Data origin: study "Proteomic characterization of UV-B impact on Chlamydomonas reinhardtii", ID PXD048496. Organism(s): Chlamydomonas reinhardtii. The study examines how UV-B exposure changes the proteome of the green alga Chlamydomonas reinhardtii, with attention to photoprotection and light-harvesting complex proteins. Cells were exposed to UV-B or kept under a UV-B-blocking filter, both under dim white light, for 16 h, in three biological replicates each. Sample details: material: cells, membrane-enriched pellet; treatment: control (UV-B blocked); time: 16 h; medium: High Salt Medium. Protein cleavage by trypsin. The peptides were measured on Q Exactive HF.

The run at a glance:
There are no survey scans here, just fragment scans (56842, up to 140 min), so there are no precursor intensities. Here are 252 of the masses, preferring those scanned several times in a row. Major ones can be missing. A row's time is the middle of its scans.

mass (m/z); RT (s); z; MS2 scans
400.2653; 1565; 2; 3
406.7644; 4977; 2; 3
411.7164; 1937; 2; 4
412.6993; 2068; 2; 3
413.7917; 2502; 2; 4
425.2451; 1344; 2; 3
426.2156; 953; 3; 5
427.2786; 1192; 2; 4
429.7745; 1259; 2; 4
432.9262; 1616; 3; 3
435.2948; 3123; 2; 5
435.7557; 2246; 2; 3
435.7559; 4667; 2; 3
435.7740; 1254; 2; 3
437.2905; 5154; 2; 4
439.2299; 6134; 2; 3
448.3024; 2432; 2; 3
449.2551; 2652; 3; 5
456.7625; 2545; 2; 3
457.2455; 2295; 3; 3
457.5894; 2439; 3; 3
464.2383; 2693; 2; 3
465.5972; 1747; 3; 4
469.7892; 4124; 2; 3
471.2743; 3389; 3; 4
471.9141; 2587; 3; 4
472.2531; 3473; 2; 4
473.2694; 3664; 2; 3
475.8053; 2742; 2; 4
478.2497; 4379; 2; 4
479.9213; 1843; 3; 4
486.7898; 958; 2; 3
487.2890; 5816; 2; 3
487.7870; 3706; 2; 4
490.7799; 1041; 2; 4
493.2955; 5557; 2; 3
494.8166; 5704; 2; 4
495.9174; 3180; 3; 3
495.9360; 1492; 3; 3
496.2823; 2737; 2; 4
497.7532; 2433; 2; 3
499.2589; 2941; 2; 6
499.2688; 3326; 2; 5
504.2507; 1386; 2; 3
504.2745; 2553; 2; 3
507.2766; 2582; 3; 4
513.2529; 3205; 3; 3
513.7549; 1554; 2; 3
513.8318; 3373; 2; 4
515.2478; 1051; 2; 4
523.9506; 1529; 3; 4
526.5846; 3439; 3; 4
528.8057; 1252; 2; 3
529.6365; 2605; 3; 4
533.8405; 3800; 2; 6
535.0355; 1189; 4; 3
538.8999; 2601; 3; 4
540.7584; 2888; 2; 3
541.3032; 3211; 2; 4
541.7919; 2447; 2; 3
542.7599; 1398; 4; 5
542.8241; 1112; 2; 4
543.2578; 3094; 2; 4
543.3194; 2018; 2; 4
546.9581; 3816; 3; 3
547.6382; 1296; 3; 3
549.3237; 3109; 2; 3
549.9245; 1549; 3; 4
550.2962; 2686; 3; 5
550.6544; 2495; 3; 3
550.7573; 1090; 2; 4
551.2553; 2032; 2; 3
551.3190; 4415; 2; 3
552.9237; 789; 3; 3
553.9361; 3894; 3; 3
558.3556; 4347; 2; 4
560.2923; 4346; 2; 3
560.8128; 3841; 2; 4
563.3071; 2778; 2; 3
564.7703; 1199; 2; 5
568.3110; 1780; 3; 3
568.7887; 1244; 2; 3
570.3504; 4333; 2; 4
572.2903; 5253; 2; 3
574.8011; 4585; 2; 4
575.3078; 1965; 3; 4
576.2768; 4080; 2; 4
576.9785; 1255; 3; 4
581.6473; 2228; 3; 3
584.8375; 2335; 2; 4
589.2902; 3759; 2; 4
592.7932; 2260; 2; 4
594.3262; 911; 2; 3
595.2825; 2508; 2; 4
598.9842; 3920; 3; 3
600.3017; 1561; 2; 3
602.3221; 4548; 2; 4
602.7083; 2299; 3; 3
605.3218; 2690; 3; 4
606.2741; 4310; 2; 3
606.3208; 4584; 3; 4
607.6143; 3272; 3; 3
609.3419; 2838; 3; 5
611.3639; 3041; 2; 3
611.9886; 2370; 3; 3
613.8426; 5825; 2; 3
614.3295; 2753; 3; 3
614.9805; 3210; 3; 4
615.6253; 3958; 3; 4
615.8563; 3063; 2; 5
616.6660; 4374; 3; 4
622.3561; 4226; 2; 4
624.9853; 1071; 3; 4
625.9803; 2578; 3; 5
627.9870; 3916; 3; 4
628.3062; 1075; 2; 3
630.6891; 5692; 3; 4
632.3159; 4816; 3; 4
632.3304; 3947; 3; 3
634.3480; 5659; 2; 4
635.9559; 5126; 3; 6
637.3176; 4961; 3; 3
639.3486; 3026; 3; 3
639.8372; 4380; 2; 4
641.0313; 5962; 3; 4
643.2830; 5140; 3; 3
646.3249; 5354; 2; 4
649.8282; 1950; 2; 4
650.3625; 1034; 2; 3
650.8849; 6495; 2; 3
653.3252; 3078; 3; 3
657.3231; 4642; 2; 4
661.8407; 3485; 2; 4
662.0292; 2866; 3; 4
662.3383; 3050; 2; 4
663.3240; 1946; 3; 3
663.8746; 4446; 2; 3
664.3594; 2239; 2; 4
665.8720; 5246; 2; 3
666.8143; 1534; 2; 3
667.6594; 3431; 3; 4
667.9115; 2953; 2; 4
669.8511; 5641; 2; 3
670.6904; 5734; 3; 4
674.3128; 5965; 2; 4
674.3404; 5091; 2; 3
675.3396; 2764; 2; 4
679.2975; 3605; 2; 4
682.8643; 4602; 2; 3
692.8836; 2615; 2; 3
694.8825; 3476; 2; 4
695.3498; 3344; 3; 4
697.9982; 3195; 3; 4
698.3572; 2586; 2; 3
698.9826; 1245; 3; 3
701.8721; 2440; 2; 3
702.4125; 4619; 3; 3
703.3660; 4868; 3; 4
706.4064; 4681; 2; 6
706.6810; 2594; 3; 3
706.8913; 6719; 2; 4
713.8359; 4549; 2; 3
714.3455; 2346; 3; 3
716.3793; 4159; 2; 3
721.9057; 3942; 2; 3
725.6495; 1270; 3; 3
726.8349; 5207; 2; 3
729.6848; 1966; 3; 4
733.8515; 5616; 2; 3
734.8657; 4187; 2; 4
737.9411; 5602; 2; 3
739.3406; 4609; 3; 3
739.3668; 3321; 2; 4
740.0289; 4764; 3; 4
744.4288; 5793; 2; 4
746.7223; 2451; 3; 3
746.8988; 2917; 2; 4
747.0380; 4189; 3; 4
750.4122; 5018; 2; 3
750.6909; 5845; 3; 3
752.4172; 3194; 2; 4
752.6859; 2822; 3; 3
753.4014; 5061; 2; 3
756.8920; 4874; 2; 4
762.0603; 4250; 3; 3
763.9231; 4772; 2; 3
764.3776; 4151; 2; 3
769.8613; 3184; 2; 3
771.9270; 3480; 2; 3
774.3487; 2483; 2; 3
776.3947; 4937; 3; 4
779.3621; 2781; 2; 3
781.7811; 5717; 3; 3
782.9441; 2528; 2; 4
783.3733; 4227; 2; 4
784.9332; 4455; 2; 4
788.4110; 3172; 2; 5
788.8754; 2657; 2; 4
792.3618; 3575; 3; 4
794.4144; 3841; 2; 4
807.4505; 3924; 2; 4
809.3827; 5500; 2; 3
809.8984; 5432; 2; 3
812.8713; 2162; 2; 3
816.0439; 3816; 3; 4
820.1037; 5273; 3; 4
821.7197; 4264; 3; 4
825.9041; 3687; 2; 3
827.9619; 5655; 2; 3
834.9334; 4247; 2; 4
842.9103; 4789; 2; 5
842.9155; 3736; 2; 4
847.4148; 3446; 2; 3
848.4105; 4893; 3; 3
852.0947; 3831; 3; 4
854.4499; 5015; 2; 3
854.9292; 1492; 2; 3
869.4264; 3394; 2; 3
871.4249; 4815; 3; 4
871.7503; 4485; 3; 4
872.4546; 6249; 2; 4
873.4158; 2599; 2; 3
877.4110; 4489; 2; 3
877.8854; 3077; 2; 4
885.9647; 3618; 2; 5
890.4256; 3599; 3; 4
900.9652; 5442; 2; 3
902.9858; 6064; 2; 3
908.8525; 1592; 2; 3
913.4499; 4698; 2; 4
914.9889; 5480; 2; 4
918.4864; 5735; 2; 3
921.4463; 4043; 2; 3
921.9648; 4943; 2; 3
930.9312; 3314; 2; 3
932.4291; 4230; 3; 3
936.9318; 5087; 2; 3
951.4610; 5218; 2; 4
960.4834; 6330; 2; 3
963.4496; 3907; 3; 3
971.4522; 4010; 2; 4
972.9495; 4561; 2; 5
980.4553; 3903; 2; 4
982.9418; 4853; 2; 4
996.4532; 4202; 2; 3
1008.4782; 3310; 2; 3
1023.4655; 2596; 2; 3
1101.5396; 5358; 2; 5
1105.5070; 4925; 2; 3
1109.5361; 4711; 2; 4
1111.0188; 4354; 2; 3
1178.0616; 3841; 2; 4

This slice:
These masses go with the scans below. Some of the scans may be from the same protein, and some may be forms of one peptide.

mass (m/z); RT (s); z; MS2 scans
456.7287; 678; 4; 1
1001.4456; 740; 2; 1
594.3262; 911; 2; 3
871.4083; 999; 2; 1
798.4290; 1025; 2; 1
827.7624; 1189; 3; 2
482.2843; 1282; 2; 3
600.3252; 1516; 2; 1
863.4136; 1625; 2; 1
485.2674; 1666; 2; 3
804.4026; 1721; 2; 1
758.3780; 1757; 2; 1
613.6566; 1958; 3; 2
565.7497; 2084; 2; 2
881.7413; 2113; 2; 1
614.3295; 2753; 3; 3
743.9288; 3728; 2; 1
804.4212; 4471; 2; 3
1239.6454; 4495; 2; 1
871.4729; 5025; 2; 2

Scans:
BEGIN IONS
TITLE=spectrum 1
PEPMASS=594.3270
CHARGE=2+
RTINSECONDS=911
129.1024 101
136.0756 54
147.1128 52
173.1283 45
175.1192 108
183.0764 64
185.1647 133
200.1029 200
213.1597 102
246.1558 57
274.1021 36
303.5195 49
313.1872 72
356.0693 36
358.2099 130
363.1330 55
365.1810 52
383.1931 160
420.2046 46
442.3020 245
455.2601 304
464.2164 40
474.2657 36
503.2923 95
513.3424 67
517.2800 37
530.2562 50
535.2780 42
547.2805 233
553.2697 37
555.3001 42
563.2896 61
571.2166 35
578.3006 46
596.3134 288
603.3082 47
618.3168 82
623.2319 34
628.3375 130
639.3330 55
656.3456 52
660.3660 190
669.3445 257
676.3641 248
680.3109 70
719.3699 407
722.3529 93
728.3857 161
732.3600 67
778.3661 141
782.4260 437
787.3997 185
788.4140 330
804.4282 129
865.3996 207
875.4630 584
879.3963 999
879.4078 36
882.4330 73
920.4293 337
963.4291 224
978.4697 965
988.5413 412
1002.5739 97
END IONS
Matched peaks:
147.1128: y1 +K
442.3020: y4 +PVV
513.3424: y5 +A
676.3641: y6 +M[+31.9898]
804.4282: y7 +Q
875.4630: y8 +A
988.5413: y9 +L
200.1029: b2 +AQ
313.1872: b3 +L
129.1024: y1-H2O
787.3997: y7-NH3
183.0764: b2-NH3
363.1330: int. AQM[+31.9898]
Sequence: AQLAQM[+31.9898]APVVK [90%]
Source protein: GPR1/FUN34/yaaH family protein (CHLRE_17g702900v5, A0A2K3CP17)

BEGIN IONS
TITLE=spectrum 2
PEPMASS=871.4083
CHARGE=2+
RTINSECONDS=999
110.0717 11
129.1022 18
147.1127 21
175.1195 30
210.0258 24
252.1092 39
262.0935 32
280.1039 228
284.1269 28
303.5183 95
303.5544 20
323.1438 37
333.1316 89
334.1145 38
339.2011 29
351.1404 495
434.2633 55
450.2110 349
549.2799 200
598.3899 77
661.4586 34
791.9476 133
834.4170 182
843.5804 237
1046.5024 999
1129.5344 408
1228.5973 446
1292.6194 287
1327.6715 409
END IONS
Matched peaks:
147.1127: y1 +K
434.2633: y4 +STV
834.4170: y8
1046.5024: y10 +PD
1292.6194: y12 +VM[+15.9949]
280.1039: b2 +[+27.9949]-NH
351.1404: b3 +A
450.2110: b4 +V
549.2799: b5 +V
129.1022: y1-H2O
1129.5344: y11-CH4SO
1327.6715: y13-CH4SO
262.0935: b2-H2O
333.1316: b3-H2O
334.1145: b3-NH3
252.1092: a2
323.1438: a3
284.1269: int. PDA
110.0717: imm H
Sequence: [+27.9949]-NHAVVM[+15.9949]PDADVDSTVK [85%]
Source protein: methylmalonate-semialdehyde dehydrogenase (CoA acylating) (CHLRE_16g675650v5, A8J3L9)

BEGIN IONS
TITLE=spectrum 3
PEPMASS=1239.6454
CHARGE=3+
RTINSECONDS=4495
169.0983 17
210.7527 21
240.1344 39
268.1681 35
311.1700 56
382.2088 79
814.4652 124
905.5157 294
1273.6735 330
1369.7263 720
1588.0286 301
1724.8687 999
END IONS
Matched peaks:
1369.7263: y13
1724.8687: y16 +PEE
169.0983: b2 +AP
240.1344: b3 +A
311.1700: b4 +A
382.2088: b5 +A
905.5157: b10
1273.6735: b14
268.1681: int. APV
Sequence: APAAAPVVEVPAAEPVAAPAAAAPEEPVVDEGPSLESLK [60%]
Source protein: EF-hand domain-containing protein (CHLRE_03g197500v5, A0A2K3DYQ5), if the peptide is right

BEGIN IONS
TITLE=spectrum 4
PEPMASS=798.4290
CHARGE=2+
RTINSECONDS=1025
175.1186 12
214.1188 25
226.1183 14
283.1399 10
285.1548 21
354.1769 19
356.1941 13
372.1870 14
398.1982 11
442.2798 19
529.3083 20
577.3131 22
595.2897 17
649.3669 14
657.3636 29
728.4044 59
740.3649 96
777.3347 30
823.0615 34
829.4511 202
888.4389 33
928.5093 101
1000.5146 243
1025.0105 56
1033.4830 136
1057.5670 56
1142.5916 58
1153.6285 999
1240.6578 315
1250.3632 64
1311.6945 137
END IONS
Matched peaks:
175.1186: y1 +R
442.2798: y4 +PLG
529.3083: y5 +S
657.3636: y6 +Q
728.4044: y7 +A
829.4511: y8 +T
928.5093: y9 +V
1153.6285: y11 +PQ
577.3131: y11++
1240.6578: y12 +S
1311.6945: y13 +A
214.1188: b3 +AAA
285.1548: b4 +A
356.1941: b5 +A
226.1183: int. PQ
Sequence: AAAAASPQVTAQSPLGR [99%]
Source protein: Protein kinase domain-containing protein (CHLRE_10g431950v5, A0A2K3D9X3)

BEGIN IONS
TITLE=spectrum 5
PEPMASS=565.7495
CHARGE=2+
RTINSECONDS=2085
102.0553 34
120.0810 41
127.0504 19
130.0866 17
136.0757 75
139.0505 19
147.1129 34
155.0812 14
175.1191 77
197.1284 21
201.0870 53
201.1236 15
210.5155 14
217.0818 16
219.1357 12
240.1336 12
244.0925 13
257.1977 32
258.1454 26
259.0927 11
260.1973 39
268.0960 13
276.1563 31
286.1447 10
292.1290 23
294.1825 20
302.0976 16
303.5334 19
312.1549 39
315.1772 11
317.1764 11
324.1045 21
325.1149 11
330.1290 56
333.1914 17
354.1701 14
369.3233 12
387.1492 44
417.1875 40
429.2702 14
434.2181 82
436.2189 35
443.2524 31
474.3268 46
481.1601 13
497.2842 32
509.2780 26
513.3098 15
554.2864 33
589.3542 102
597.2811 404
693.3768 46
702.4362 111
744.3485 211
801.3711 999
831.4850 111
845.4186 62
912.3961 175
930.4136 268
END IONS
Matched peaks:
175.1191: y1 +R
744.3485: y6
801.3711: y7 +G
930.4136: y8 +E
201.0870: b2 +EA
330.1290: b3 +E
387.1492: b4 +G
912.3961: y8-H2O
102.0553: a1
259.0927: int. EE
312.1549: int. VDP
Sequence: EAEGEEVDPR [80%]
Source protein: Uncharacterized protein (CHLRE_16g684250v5, A0A2K3CUU7), if the peptide is right

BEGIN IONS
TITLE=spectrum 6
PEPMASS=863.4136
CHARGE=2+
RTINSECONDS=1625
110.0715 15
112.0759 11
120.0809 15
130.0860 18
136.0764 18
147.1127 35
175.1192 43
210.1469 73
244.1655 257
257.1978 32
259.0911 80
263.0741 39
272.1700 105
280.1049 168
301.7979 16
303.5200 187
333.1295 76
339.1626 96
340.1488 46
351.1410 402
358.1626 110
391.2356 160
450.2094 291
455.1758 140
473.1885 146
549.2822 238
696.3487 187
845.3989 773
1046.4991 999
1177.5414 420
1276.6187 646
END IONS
Matched peaks:
147.1127: y1 +K
1046.4991: y10
1276.6187: y12 +VM
280.1049: b2 +[+27.9949]-NH
351.1410: b3 +A
450.2094: b4 +V
549.2822: b5 +V
1177.5414: b11
130.0860: y1-NH3
263.0741: b2-NH3
333.1295: b3-H2O
110.0715: imm H
Sequence: [+27.9949]-NHAVVMPDADVDSTVK [40%]
Source protein: methylmalonate-semialdehyde dehydrogenase (CoA acylating) (CHLRE_16g675650v5, A8J3L9), if the peptide is right

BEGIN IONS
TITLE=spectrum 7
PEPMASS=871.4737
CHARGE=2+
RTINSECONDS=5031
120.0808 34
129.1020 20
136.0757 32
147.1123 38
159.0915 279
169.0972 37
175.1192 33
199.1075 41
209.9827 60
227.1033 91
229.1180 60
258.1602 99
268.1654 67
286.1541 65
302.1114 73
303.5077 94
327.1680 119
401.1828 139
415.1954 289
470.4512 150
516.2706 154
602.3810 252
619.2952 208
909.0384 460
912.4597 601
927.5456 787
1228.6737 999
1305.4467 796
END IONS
Matched peaks:
147.1123: y1 +K
602.3810: y6
927.5456: y9 +PEV
1228.6737: y12 +VSD
229.1180: b2 +LD
415.1954: b3 +W
129.1020: y1-H2O
199.1075: int. PE-CO
227.1033: int. PE
258.1602: int. WV-CO
286.1541: int. WV
302.1114: int. DW
401.1828: int. DWV
159.0915: imm W
Sequence: LDWVVSDPEVSLLAAK [90%]
Source protein: Uncharacterized protein (CHLRE_02g142126v5, A8JDK1)

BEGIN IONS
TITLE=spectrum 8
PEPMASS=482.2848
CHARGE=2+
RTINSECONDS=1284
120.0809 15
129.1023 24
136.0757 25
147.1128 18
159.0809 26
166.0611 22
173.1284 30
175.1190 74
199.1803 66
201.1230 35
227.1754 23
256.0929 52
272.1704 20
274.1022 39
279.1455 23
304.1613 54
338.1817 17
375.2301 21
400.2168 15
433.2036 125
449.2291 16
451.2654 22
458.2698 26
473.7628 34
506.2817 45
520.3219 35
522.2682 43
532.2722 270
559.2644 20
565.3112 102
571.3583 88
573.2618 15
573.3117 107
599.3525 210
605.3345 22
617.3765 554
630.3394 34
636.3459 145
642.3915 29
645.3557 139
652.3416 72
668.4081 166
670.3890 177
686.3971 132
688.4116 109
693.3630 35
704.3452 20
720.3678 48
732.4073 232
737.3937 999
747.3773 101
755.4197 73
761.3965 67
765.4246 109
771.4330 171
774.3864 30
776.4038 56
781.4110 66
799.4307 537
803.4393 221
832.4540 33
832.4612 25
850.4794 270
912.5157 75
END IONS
Matched peaks:
175.1190: y1 +R
338.1817: y2 +Y
451.2654: y3 +I
565.3112: y4 +N
636.3459: y5 +A
737.3937: y6 +T
850.4794: y7 +L
227.1754: b2 +IL
720.3678: y6-NH3
832.4612: y7-H2O
771.4330: b7-H2O
199.1803: a2
400.2168: int. LTAN
136.0757: imm Y
Sequence: ILTANIYR [98%]
Source protein: Prostaglandin E synthase 2 (CHLRE_07g319100v5, A0A2K3DIW8)

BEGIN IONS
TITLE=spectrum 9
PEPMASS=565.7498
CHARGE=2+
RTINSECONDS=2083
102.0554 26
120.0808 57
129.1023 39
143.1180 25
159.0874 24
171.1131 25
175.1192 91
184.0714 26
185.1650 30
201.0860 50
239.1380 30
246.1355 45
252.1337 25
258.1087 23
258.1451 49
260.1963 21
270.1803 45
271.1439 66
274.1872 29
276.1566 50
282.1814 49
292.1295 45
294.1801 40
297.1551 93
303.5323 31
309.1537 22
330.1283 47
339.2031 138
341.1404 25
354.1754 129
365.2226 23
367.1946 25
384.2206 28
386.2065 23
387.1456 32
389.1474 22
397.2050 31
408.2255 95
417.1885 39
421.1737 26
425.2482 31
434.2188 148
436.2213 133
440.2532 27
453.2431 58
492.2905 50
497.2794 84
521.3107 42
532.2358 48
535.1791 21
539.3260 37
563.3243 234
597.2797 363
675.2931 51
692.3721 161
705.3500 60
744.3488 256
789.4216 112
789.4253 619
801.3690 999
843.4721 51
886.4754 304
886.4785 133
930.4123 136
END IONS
Matched peaks:
175.1192: y1 +R
744.3488: y6
801.3690: y7 +G
930.4123: y8 +E
201.0860: b2 +EA
330.1283: b3 +E
387.1456: b4 +G
102.0554: a1
258.1087: int. AEG
Sequence: EAEGEEVDPR [85%]
Source protein: Uncharacterized protein (CHLRE_16g684250v5, A0A2K3CUU7)
Looks chimeric with: ASC[+57.0215]IDSTAPPEAVFAR (3+), giving y4 492.2905, y5 563.3243, y6 692.3721, y7 789.4216, y8 886.4754

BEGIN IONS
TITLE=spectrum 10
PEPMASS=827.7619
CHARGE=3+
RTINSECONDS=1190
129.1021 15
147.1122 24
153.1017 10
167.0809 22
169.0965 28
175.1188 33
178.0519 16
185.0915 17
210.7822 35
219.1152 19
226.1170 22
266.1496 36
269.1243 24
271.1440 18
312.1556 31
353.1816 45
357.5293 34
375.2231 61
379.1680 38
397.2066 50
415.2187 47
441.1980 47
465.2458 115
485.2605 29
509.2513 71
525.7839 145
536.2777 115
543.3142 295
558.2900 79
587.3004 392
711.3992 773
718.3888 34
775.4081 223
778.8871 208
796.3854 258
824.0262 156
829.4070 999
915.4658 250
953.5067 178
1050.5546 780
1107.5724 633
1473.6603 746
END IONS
Matched peaks:
147.1122: y1 +K
375.2231: y3 +VE
543.3142: y5 +PA
711.3992: y7 +PA
953.5067: y11
1050.5546: y12 +P
525.7839: y12++
1107.5724: y13 +G
169.0965: b2 +AP
465.2458: b6
775.4081: b10
129.1021: y1-H2O
915.4658: b12-H2O
167.0809: int. SP-H2O
185.0915: int. SP
226.1170: int. APG
266.1496: int. PAP
269.1243: int. GPGG
397.2066: int. PAVE
Sequence: APAPGAPAAAASPSVSAGPGGGAPAPAVEK [90%]
Source protein: Protein kinase domain-containing protein (CHLRE_10g431950v5, A0A2K3D9X3)

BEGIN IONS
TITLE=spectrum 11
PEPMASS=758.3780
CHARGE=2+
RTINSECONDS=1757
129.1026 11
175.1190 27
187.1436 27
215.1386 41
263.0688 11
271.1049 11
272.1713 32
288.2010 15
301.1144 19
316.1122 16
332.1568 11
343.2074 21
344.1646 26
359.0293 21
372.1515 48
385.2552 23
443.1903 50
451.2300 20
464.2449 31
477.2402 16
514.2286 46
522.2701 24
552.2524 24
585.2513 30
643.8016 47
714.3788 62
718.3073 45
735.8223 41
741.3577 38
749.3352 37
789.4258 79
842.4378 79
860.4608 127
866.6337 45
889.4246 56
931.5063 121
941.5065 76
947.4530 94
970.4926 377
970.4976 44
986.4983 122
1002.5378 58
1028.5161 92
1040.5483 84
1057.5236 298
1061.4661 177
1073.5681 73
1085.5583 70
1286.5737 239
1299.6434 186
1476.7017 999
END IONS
Matched peaks:
175.1190: y1 +R
522.2701: y4 +PYS
789.4258: y7 +GPL
860.4608: y8 +A
931.5063: y9 +A
1002.5378: y10 +A
1073.5681: y11 +A
301.1144: b4
372.1515: b5 +A
443.1903: b6 +A
514.2286: b7 +A
585.2513: b8 +A
842.4378: y8-H2O
Sequence: [+42.0106]-SGGGAAAAAAGPLPYSR [99%]
Source protein: Protein farnesyltransferase/geranylgeranyltransferase type-1 subunit alpha (CHLRE_01g016950v5, A0A2K3E5T8)
Looks chimeric with: GLM[+15.9949]DGSVQVDDIPR (2+), giving y2 272.1713, y3 385.2552, y6 714.3788, y8 941.5065, y10 1085.5583

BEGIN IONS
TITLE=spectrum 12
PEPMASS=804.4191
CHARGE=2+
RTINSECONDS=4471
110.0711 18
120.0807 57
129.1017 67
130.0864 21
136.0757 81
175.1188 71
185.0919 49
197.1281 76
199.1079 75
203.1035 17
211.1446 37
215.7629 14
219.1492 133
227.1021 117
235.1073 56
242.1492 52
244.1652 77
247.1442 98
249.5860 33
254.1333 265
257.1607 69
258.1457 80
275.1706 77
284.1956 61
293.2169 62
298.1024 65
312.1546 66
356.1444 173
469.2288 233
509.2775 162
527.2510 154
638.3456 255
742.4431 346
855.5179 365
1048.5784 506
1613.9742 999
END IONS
Matched peaks: none made
Sequence: unidentified

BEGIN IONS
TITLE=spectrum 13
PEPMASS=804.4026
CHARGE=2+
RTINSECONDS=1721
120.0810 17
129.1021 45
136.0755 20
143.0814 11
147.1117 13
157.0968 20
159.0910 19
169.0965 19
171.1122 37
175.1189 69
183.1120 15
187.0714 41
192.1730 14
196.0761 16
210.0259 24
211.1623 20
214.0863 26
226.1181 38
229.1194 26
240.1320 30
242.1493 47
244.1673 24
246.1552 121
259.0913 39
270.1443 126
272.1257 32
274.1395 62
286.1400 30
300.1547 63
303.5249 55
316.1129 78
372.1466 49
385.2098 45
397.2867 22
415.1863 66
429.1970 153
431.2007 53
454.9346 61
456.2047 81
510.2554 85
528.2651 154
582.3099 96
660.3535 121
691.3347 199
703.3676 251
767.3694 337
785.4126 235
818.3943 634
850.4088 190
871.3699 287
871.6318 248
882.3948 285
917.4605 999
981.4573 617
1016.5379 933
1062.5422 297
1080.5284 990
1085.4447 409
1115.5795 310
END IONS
Matched peaks:
175.1189: y1 +R
767.3694: y7
882.3948: y8 +D
981.4573: y9 +V
1080.5284: y10 +V
171.1122: b2 +LG
300.1547: b3 +E
429.1970: b4 +E
528.2651: b5 +V
703.3676: y7-CH4SO
818.3943: y8-CH4SO
917.4605: y9-CH4SO
1016.5379: y10-CH4SO
510.2554: b5-H2O
316.1129: int. GEE
Sequence: LGEEVVVDSSAIM[+15.9949]SR [99%]
Source protein: Prostaglandin E synthase 2 (CHLRE_07g319100v5, A0A2K3DIW8)

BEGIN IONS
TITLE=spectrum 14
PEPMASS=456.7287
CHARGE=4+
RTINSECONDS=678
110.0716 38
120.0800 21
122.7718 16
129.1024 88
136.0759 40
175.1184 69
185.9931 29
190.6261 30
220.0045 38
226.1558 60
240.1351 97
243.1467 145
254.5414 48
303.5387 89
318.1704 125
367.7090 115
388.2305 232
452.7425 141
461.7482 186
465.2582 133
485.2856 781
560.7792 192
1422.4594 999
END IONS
Matched peaks:
175.1184: y1 +R
388.2305: y4 +GGV
485.2856: y5 +P
243.1467: y5++
318.1704: b6++
367.7090: b7++ +V
461.7482: b9++ +TS
452.7425: b9-H2O++
110.0716: imm H
Sequence: RLGNHGVTSC[+57.0215]AADPGGVR [90%]
Source protein: Uncharacterized protein (CHLRE_16g685400v5, A8ISA5)

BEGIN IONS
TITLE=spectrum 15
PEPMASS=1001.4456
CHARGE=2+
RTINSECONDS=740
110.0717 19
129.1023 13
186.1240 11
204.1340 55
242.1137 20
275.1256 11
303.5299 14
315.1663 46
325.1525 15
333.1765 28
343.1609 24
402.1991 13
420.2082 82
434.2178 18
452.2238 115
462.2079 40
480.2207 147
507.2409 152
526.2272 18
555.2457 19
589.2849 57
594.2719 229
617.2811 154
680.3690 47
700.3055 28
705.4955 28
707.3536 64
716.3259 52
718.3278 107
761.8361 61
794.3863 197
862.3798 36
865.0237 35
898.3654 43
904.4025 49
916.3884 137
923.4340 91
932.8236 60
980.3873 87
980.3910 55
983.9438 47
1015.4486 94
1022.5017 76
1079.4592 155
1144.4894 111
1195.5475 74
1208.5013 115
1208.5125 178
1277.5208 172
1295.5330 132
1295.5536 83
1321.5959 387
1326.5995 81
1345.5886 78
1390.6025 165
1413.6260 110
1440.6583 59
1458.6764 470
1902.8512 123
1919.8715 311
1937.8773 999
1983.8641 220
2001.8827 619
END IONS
Matched peaks:
204.1340: y2 +GK
333.1765: y3 +E
420.2082: y4 +S
507.2409: y5 +S
594.2719: y6 +S
707.3536: y7 +L
794.3863: y8 +S
923.4340: y9 +E
1022.5017: y10 +V
761.8361: y14++
242.1137: b2 +[+42.0106]-AQ
343.1609: b3 +T
480.2207: b4 +H
617.2811: b5 +H
718.3278: b6 +T
980.3873: b8 +M[+15.9949]D
1079.4592: b9 +V
1208.5013: b10 +E
1295.5330: b11 +S
129.1023: y1-H2O
186.1240: y2-H2O
402.1991: y4-H2O
1458.6764: y14-CH4SO
325.1525: b3-H2O
462.2079: b4-H2O
916.3884: b8-CH4SO
1277.5208: b11-H2O
1390.6025: b12-H2O
315.1663: a3
452.2238: a4
589.2849: a5
2001.8827: p
110.0717: imm H
Sequence: [+42.0106]-AQTHHTM[+15.9949]DVESLSSSEGK [99%]
Source protein: GPR1/FUN34/yaaH family protein (CHLRE_17g702900v5, A0A2K3CP17)

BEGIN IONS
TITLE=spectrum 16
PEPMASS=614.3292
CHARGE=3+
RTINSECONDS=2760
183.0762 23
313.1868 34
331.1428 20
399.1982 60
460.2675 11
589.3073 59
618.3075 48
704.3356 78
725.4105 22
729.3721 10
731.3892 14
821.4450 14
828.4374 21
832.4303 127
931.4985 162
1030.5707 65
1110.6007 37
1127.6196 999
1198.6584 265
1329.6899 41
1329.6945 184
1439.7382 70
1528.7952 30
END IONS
Compared with scan 1, this peptide measures about 653.33 Da heavier. Shared peaks include that scan's b3. Shifted by that mass: that scan's y6 to 1329.6945 (y11 here), y8 to 1528.7952 (y13 here).
Matched peaks:
460.2675: y3 +WVR
589.3073: y4 +E
704.3356: y5 +D
832.4303: y6 +K
931.4985: y7 +V
1030.5707: y8 +V
1127.6196: y9 +P
1198.6584: y10 +A
1329.6945: y11 +M
1528.7952: y13 +AQ
821.4450: y14++ +L
313.1868: b3 +AQL
1110.6007: y9-NH3
1439.7382: y12-H2O
183.0762: b2-NH3
331.1428: int. AQM
Sequence: AQLAQMAPVVKDEWVR [99%]
Source protein: GPR1/FUN34/yaaH family protein (CHLRE_17g702900v5, A0A2K3CP17)

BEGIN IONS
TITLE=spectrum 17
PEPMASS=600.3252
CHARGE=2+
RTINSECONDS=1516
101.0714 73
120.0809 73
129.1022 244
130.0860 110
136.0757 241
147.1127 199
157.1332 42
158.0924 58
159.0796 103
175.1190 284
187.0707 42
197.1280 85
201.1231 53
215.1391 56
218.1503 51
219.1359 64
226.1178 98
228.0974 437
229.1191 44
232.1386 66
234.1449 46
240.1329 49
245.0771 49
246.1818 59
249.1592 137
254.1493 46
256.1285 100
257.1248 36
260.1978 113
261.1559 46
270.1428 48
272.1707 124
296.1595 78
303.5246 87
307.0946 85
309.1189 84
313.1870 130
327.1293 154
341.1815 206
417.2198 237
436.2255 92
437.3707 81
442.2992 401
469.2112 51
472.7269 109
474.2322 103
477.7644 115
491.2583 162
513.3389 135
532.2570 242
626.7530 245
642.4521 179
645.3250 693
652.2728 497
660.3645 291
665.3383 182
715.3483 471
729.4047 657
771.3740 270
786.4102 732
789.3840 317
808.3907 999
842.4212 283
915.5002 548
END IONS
Against scan 1, this peptide measures about 12.00 Da heavier. Recurring here: scan 1's y1, y4 and y5.
Matched peaks:
147.1127: y1 +K
246.1818: y2 +V
442.2992: y4 +PV
513.3389: y5 +A
228.0974: b2 +[+27.9949]-AQ
341.1815: b3 +L
129.1022: y1-H2O
130.0860: y1-NH3
313.1870: a3
101.0714: imm Q
Sequence: [+27.9949]-AQLAQM[+15.9949]APVVK [90%]
Source protein: GPR1/FUN34/yaaH family protein (CHLRE_17g702900v5, A0A2K3CP17)

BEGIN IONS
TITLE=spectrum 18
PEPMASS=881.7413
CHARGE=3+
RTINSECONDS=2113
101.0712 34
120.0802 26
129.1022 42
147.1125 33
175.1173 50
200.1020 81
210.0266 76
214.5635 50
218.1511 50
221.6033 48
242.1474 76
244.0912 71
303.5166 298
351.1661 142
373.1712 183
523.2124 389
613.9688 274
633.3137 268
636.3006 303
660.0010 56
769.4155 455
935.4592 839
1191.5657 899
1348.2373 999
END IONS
Matched peaks: none made
Sequence: no peptide assigned

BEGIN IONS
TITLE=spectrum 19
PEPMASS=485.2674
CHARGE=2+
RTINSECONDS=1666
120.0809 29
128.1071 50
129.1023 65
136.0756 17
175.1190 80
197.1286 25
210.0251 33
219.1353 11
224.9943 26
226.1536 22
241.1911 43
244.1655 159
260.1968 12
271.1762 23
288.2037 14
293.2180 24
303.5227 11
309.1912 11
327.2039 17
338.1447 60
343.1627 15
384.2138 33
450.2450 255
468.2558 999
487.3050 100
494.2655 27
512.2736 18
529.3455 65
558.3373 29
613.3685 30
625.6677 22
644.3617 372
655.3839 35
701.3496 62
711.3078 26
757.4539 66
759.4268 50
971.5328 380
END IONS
Matched peaks: none made
Sequence: no peptide assigned

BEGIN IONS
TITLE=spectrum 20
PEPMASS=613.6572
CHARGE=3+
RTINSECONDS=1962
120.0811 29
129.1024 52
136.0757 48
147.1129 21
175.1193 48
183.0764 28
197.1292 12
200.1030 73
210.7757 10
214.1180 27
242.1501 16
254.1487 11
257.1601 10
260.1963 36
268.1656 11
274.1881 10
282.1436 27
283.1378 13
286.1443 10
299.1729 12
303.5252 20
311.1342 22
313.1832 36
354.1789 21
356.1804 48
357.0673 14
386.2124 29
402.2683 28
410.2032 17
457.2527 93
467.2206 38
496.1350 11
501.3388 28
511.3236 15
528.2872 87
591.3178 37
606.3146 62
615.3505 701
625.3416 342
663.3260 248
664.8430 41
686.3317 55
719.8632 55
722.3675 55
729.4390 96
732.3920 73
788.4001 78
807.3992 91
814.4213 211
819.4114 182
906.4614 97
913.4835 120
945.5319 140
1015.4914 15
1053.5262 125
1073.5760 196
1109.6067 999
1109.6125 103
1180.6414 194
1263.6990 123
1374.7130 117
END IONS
Matched peaks:
175.1193: y1 +R
274.1881: y2 +V
686.3317: y5 +D[-18.0106]EW
814.4213: y6 +K
913.4835: y7 +V
457.2527: y7++
1109.6125: y9 +PV
1180.6414: y10 +A
200.1030: b2 +AQ
313.1832: b3 +L
257.1601: y2-NH3
719.8632: y12-NH3++
183.0764: b2-NH3
Sequence: AQLAQM[+15.9949]APVVKD[-18.0106]EWVR [75%]; AQLAQM[+15.9949]APVVKDE[-18.0106]WVR [15%]
These differ only in where the modification sits.
Source protein: GPR1/FUN34/yaaH family protein (CHLRE_17g702900v5, A0A2K3CP17)

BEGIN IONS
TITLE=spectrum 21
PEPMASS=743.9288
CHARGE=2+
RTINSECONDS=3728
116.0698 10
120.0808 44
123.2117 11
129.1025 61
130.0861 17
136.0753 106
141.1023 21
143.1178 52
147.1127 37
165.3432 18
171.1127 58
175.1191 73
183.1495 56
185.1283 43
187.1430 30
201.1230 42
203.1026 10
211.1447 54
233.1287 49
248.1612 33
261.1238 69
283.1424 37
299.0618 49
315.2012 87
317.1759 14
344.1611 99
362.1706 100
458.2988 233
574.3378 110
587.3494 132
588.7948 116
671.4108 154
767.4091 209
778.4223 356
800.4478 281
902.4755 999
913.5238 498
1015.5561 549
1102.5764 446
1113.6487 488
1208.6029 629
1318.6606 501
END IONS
Matched peaks:
147.1127: y1 +K
248.1612: y2 +T
458.2988: y4 +PL
671.4108: y6 +VN
800.4478: y7 +E
913.5238: y8 +I
1113.6487: y10 +TV
211.1447: b2 +LP
129.1025: y1-H2O
130.0861: y1-NH3
183.1495: a2
344.1611: int. PYT-H2O
362.1706: int. PYT
136.0753: imm Y
Sequence: LPYTVIEVNPLTK [99%]
Source protein: Prostaglandin E synthase 2 (CHLRE_07g319100v5, A0A2K3DIW8)
Looks chimeric with: AVESSLWEVEALR (2+), giving b2 171.1127, y1 175.1191, y5 587.3494, y7 902.4755, y8 1015.5561, y11 1318.6606

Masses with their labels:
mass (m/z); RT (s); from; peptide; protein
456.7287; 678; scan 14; RLGNHGVTSC[+57.0215]AADPGGVR; Uncharacterized protein (A8ISA5)
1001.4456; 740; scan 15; [+42.0106]-AQTHHTM[+15.9949]DVESLSSSEGK; GPR1/FUN34/yaaH family protein (A0A2K3CP17)
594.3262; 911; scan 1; AQLAQM[+31.9898]APVVK; GPR1/FUN34/yaaH family protein (A0A2K3CP17)
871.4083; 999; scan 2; [+27.9949]-NHAVVM[+15.9949]PDADVDSTVK; methylmalonate-semialdehyde dehydrogenase (CoA acylating) (A8J3L9)
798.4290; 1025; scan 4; AAAAASPQVTAQSPLGR; Protein kinase domain-containing protein (A0A2K3D9X3)
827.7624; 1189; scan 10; APAPGAPAAAASPSVSAGPGGGAPAPAVEK; Protein kinase domain-containing protein (A0A2K3D9X3)
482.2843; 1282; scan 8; ILTANIYR; Prostaglandin E synthase 2 (A0A2K3DIW8)
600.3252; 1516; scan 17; [+27.9949]-AQLAQM[+15.9949]APVVK; GPR1/FUN34/yaaH family protein (A0A2K3CP17)
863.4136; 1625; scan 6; [+27.9949]-NHAVVMPDADVDSTVK (only a guess); methylmalonate-semialdehyde dehydrogenase (CoA acylating) (A8J3L9), if the peptide is right
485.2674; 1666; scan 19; unassigned; -
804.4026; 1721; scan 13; LGEEVVVDSSAIM[+15.9949]SR; Prostaglandin E synthase 2 (A0A2K3DIW8)
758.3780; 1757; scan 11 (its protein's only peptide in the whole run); [+42.0106]-SGGGAAAAAAGPLPYSR; Protein farnesyltransferase/geranylgeranyltransferase type-1 subunit alpha (A0A2K3E5T8) (rests on one peptide)
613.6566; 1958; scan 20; AQLAQM[+15.9949]APVVKD[-18.0106]EWVR (site uncertain); GPR1/FUN34/yaaH family protein (A0A2K3CP17)
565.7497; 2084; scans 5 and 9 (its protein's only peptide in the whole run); EAEGEEVDPR; Uncharacterized protein (A0A2K3CUU7) (rests on one peptide)
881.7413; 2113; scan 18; unassigned; -
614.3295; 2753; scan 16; AQLAQMAPVVKDEWVR; GPR1/FUN34/yaaH family protein (A0A2K3CP17)
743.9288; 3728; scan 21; LPYTVIEVNPLTK; Prostaglandin E synthase 2 (A0A2K3DIW8)
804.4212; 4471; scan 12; unassigned; -
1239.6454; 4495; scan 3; APAAAPVVEVPAAEPVAAPAAAAPEEPVVDEGPSLESLK (uncertain); EF-hand domain-containing protein (A0A2K3DYQ5), if the peptide is right
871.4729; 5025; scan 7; LDWVVSDPEVSLLAAK; Uncharacterized protein (A8JDK1)

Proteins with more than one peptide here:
- Scans 1, 15, 16, 17 and 20: 3 peptides of GPR1/FUN34/yaaH family protein (CHLRE_17g702900v5, A0A2K3CP17). These scans cover residues 2-19 and 22-37 of its 222 residues.
- Scans 4 and 10: 2 peptides of Protein kinase domain-containing protein (CHLRE_10g431950v5, A0A2K3D9X3). These scans cover residues 1315-1361 of its 1399 residues.
- Scans 8, 13 and 21: 3 peptides of Prostaglandin E synthase 2 (CHLRE_07g319100v5, A0A2K3DIW8). These scans cover residues 122-134, 150-164 and 259-266 of its 400 residues.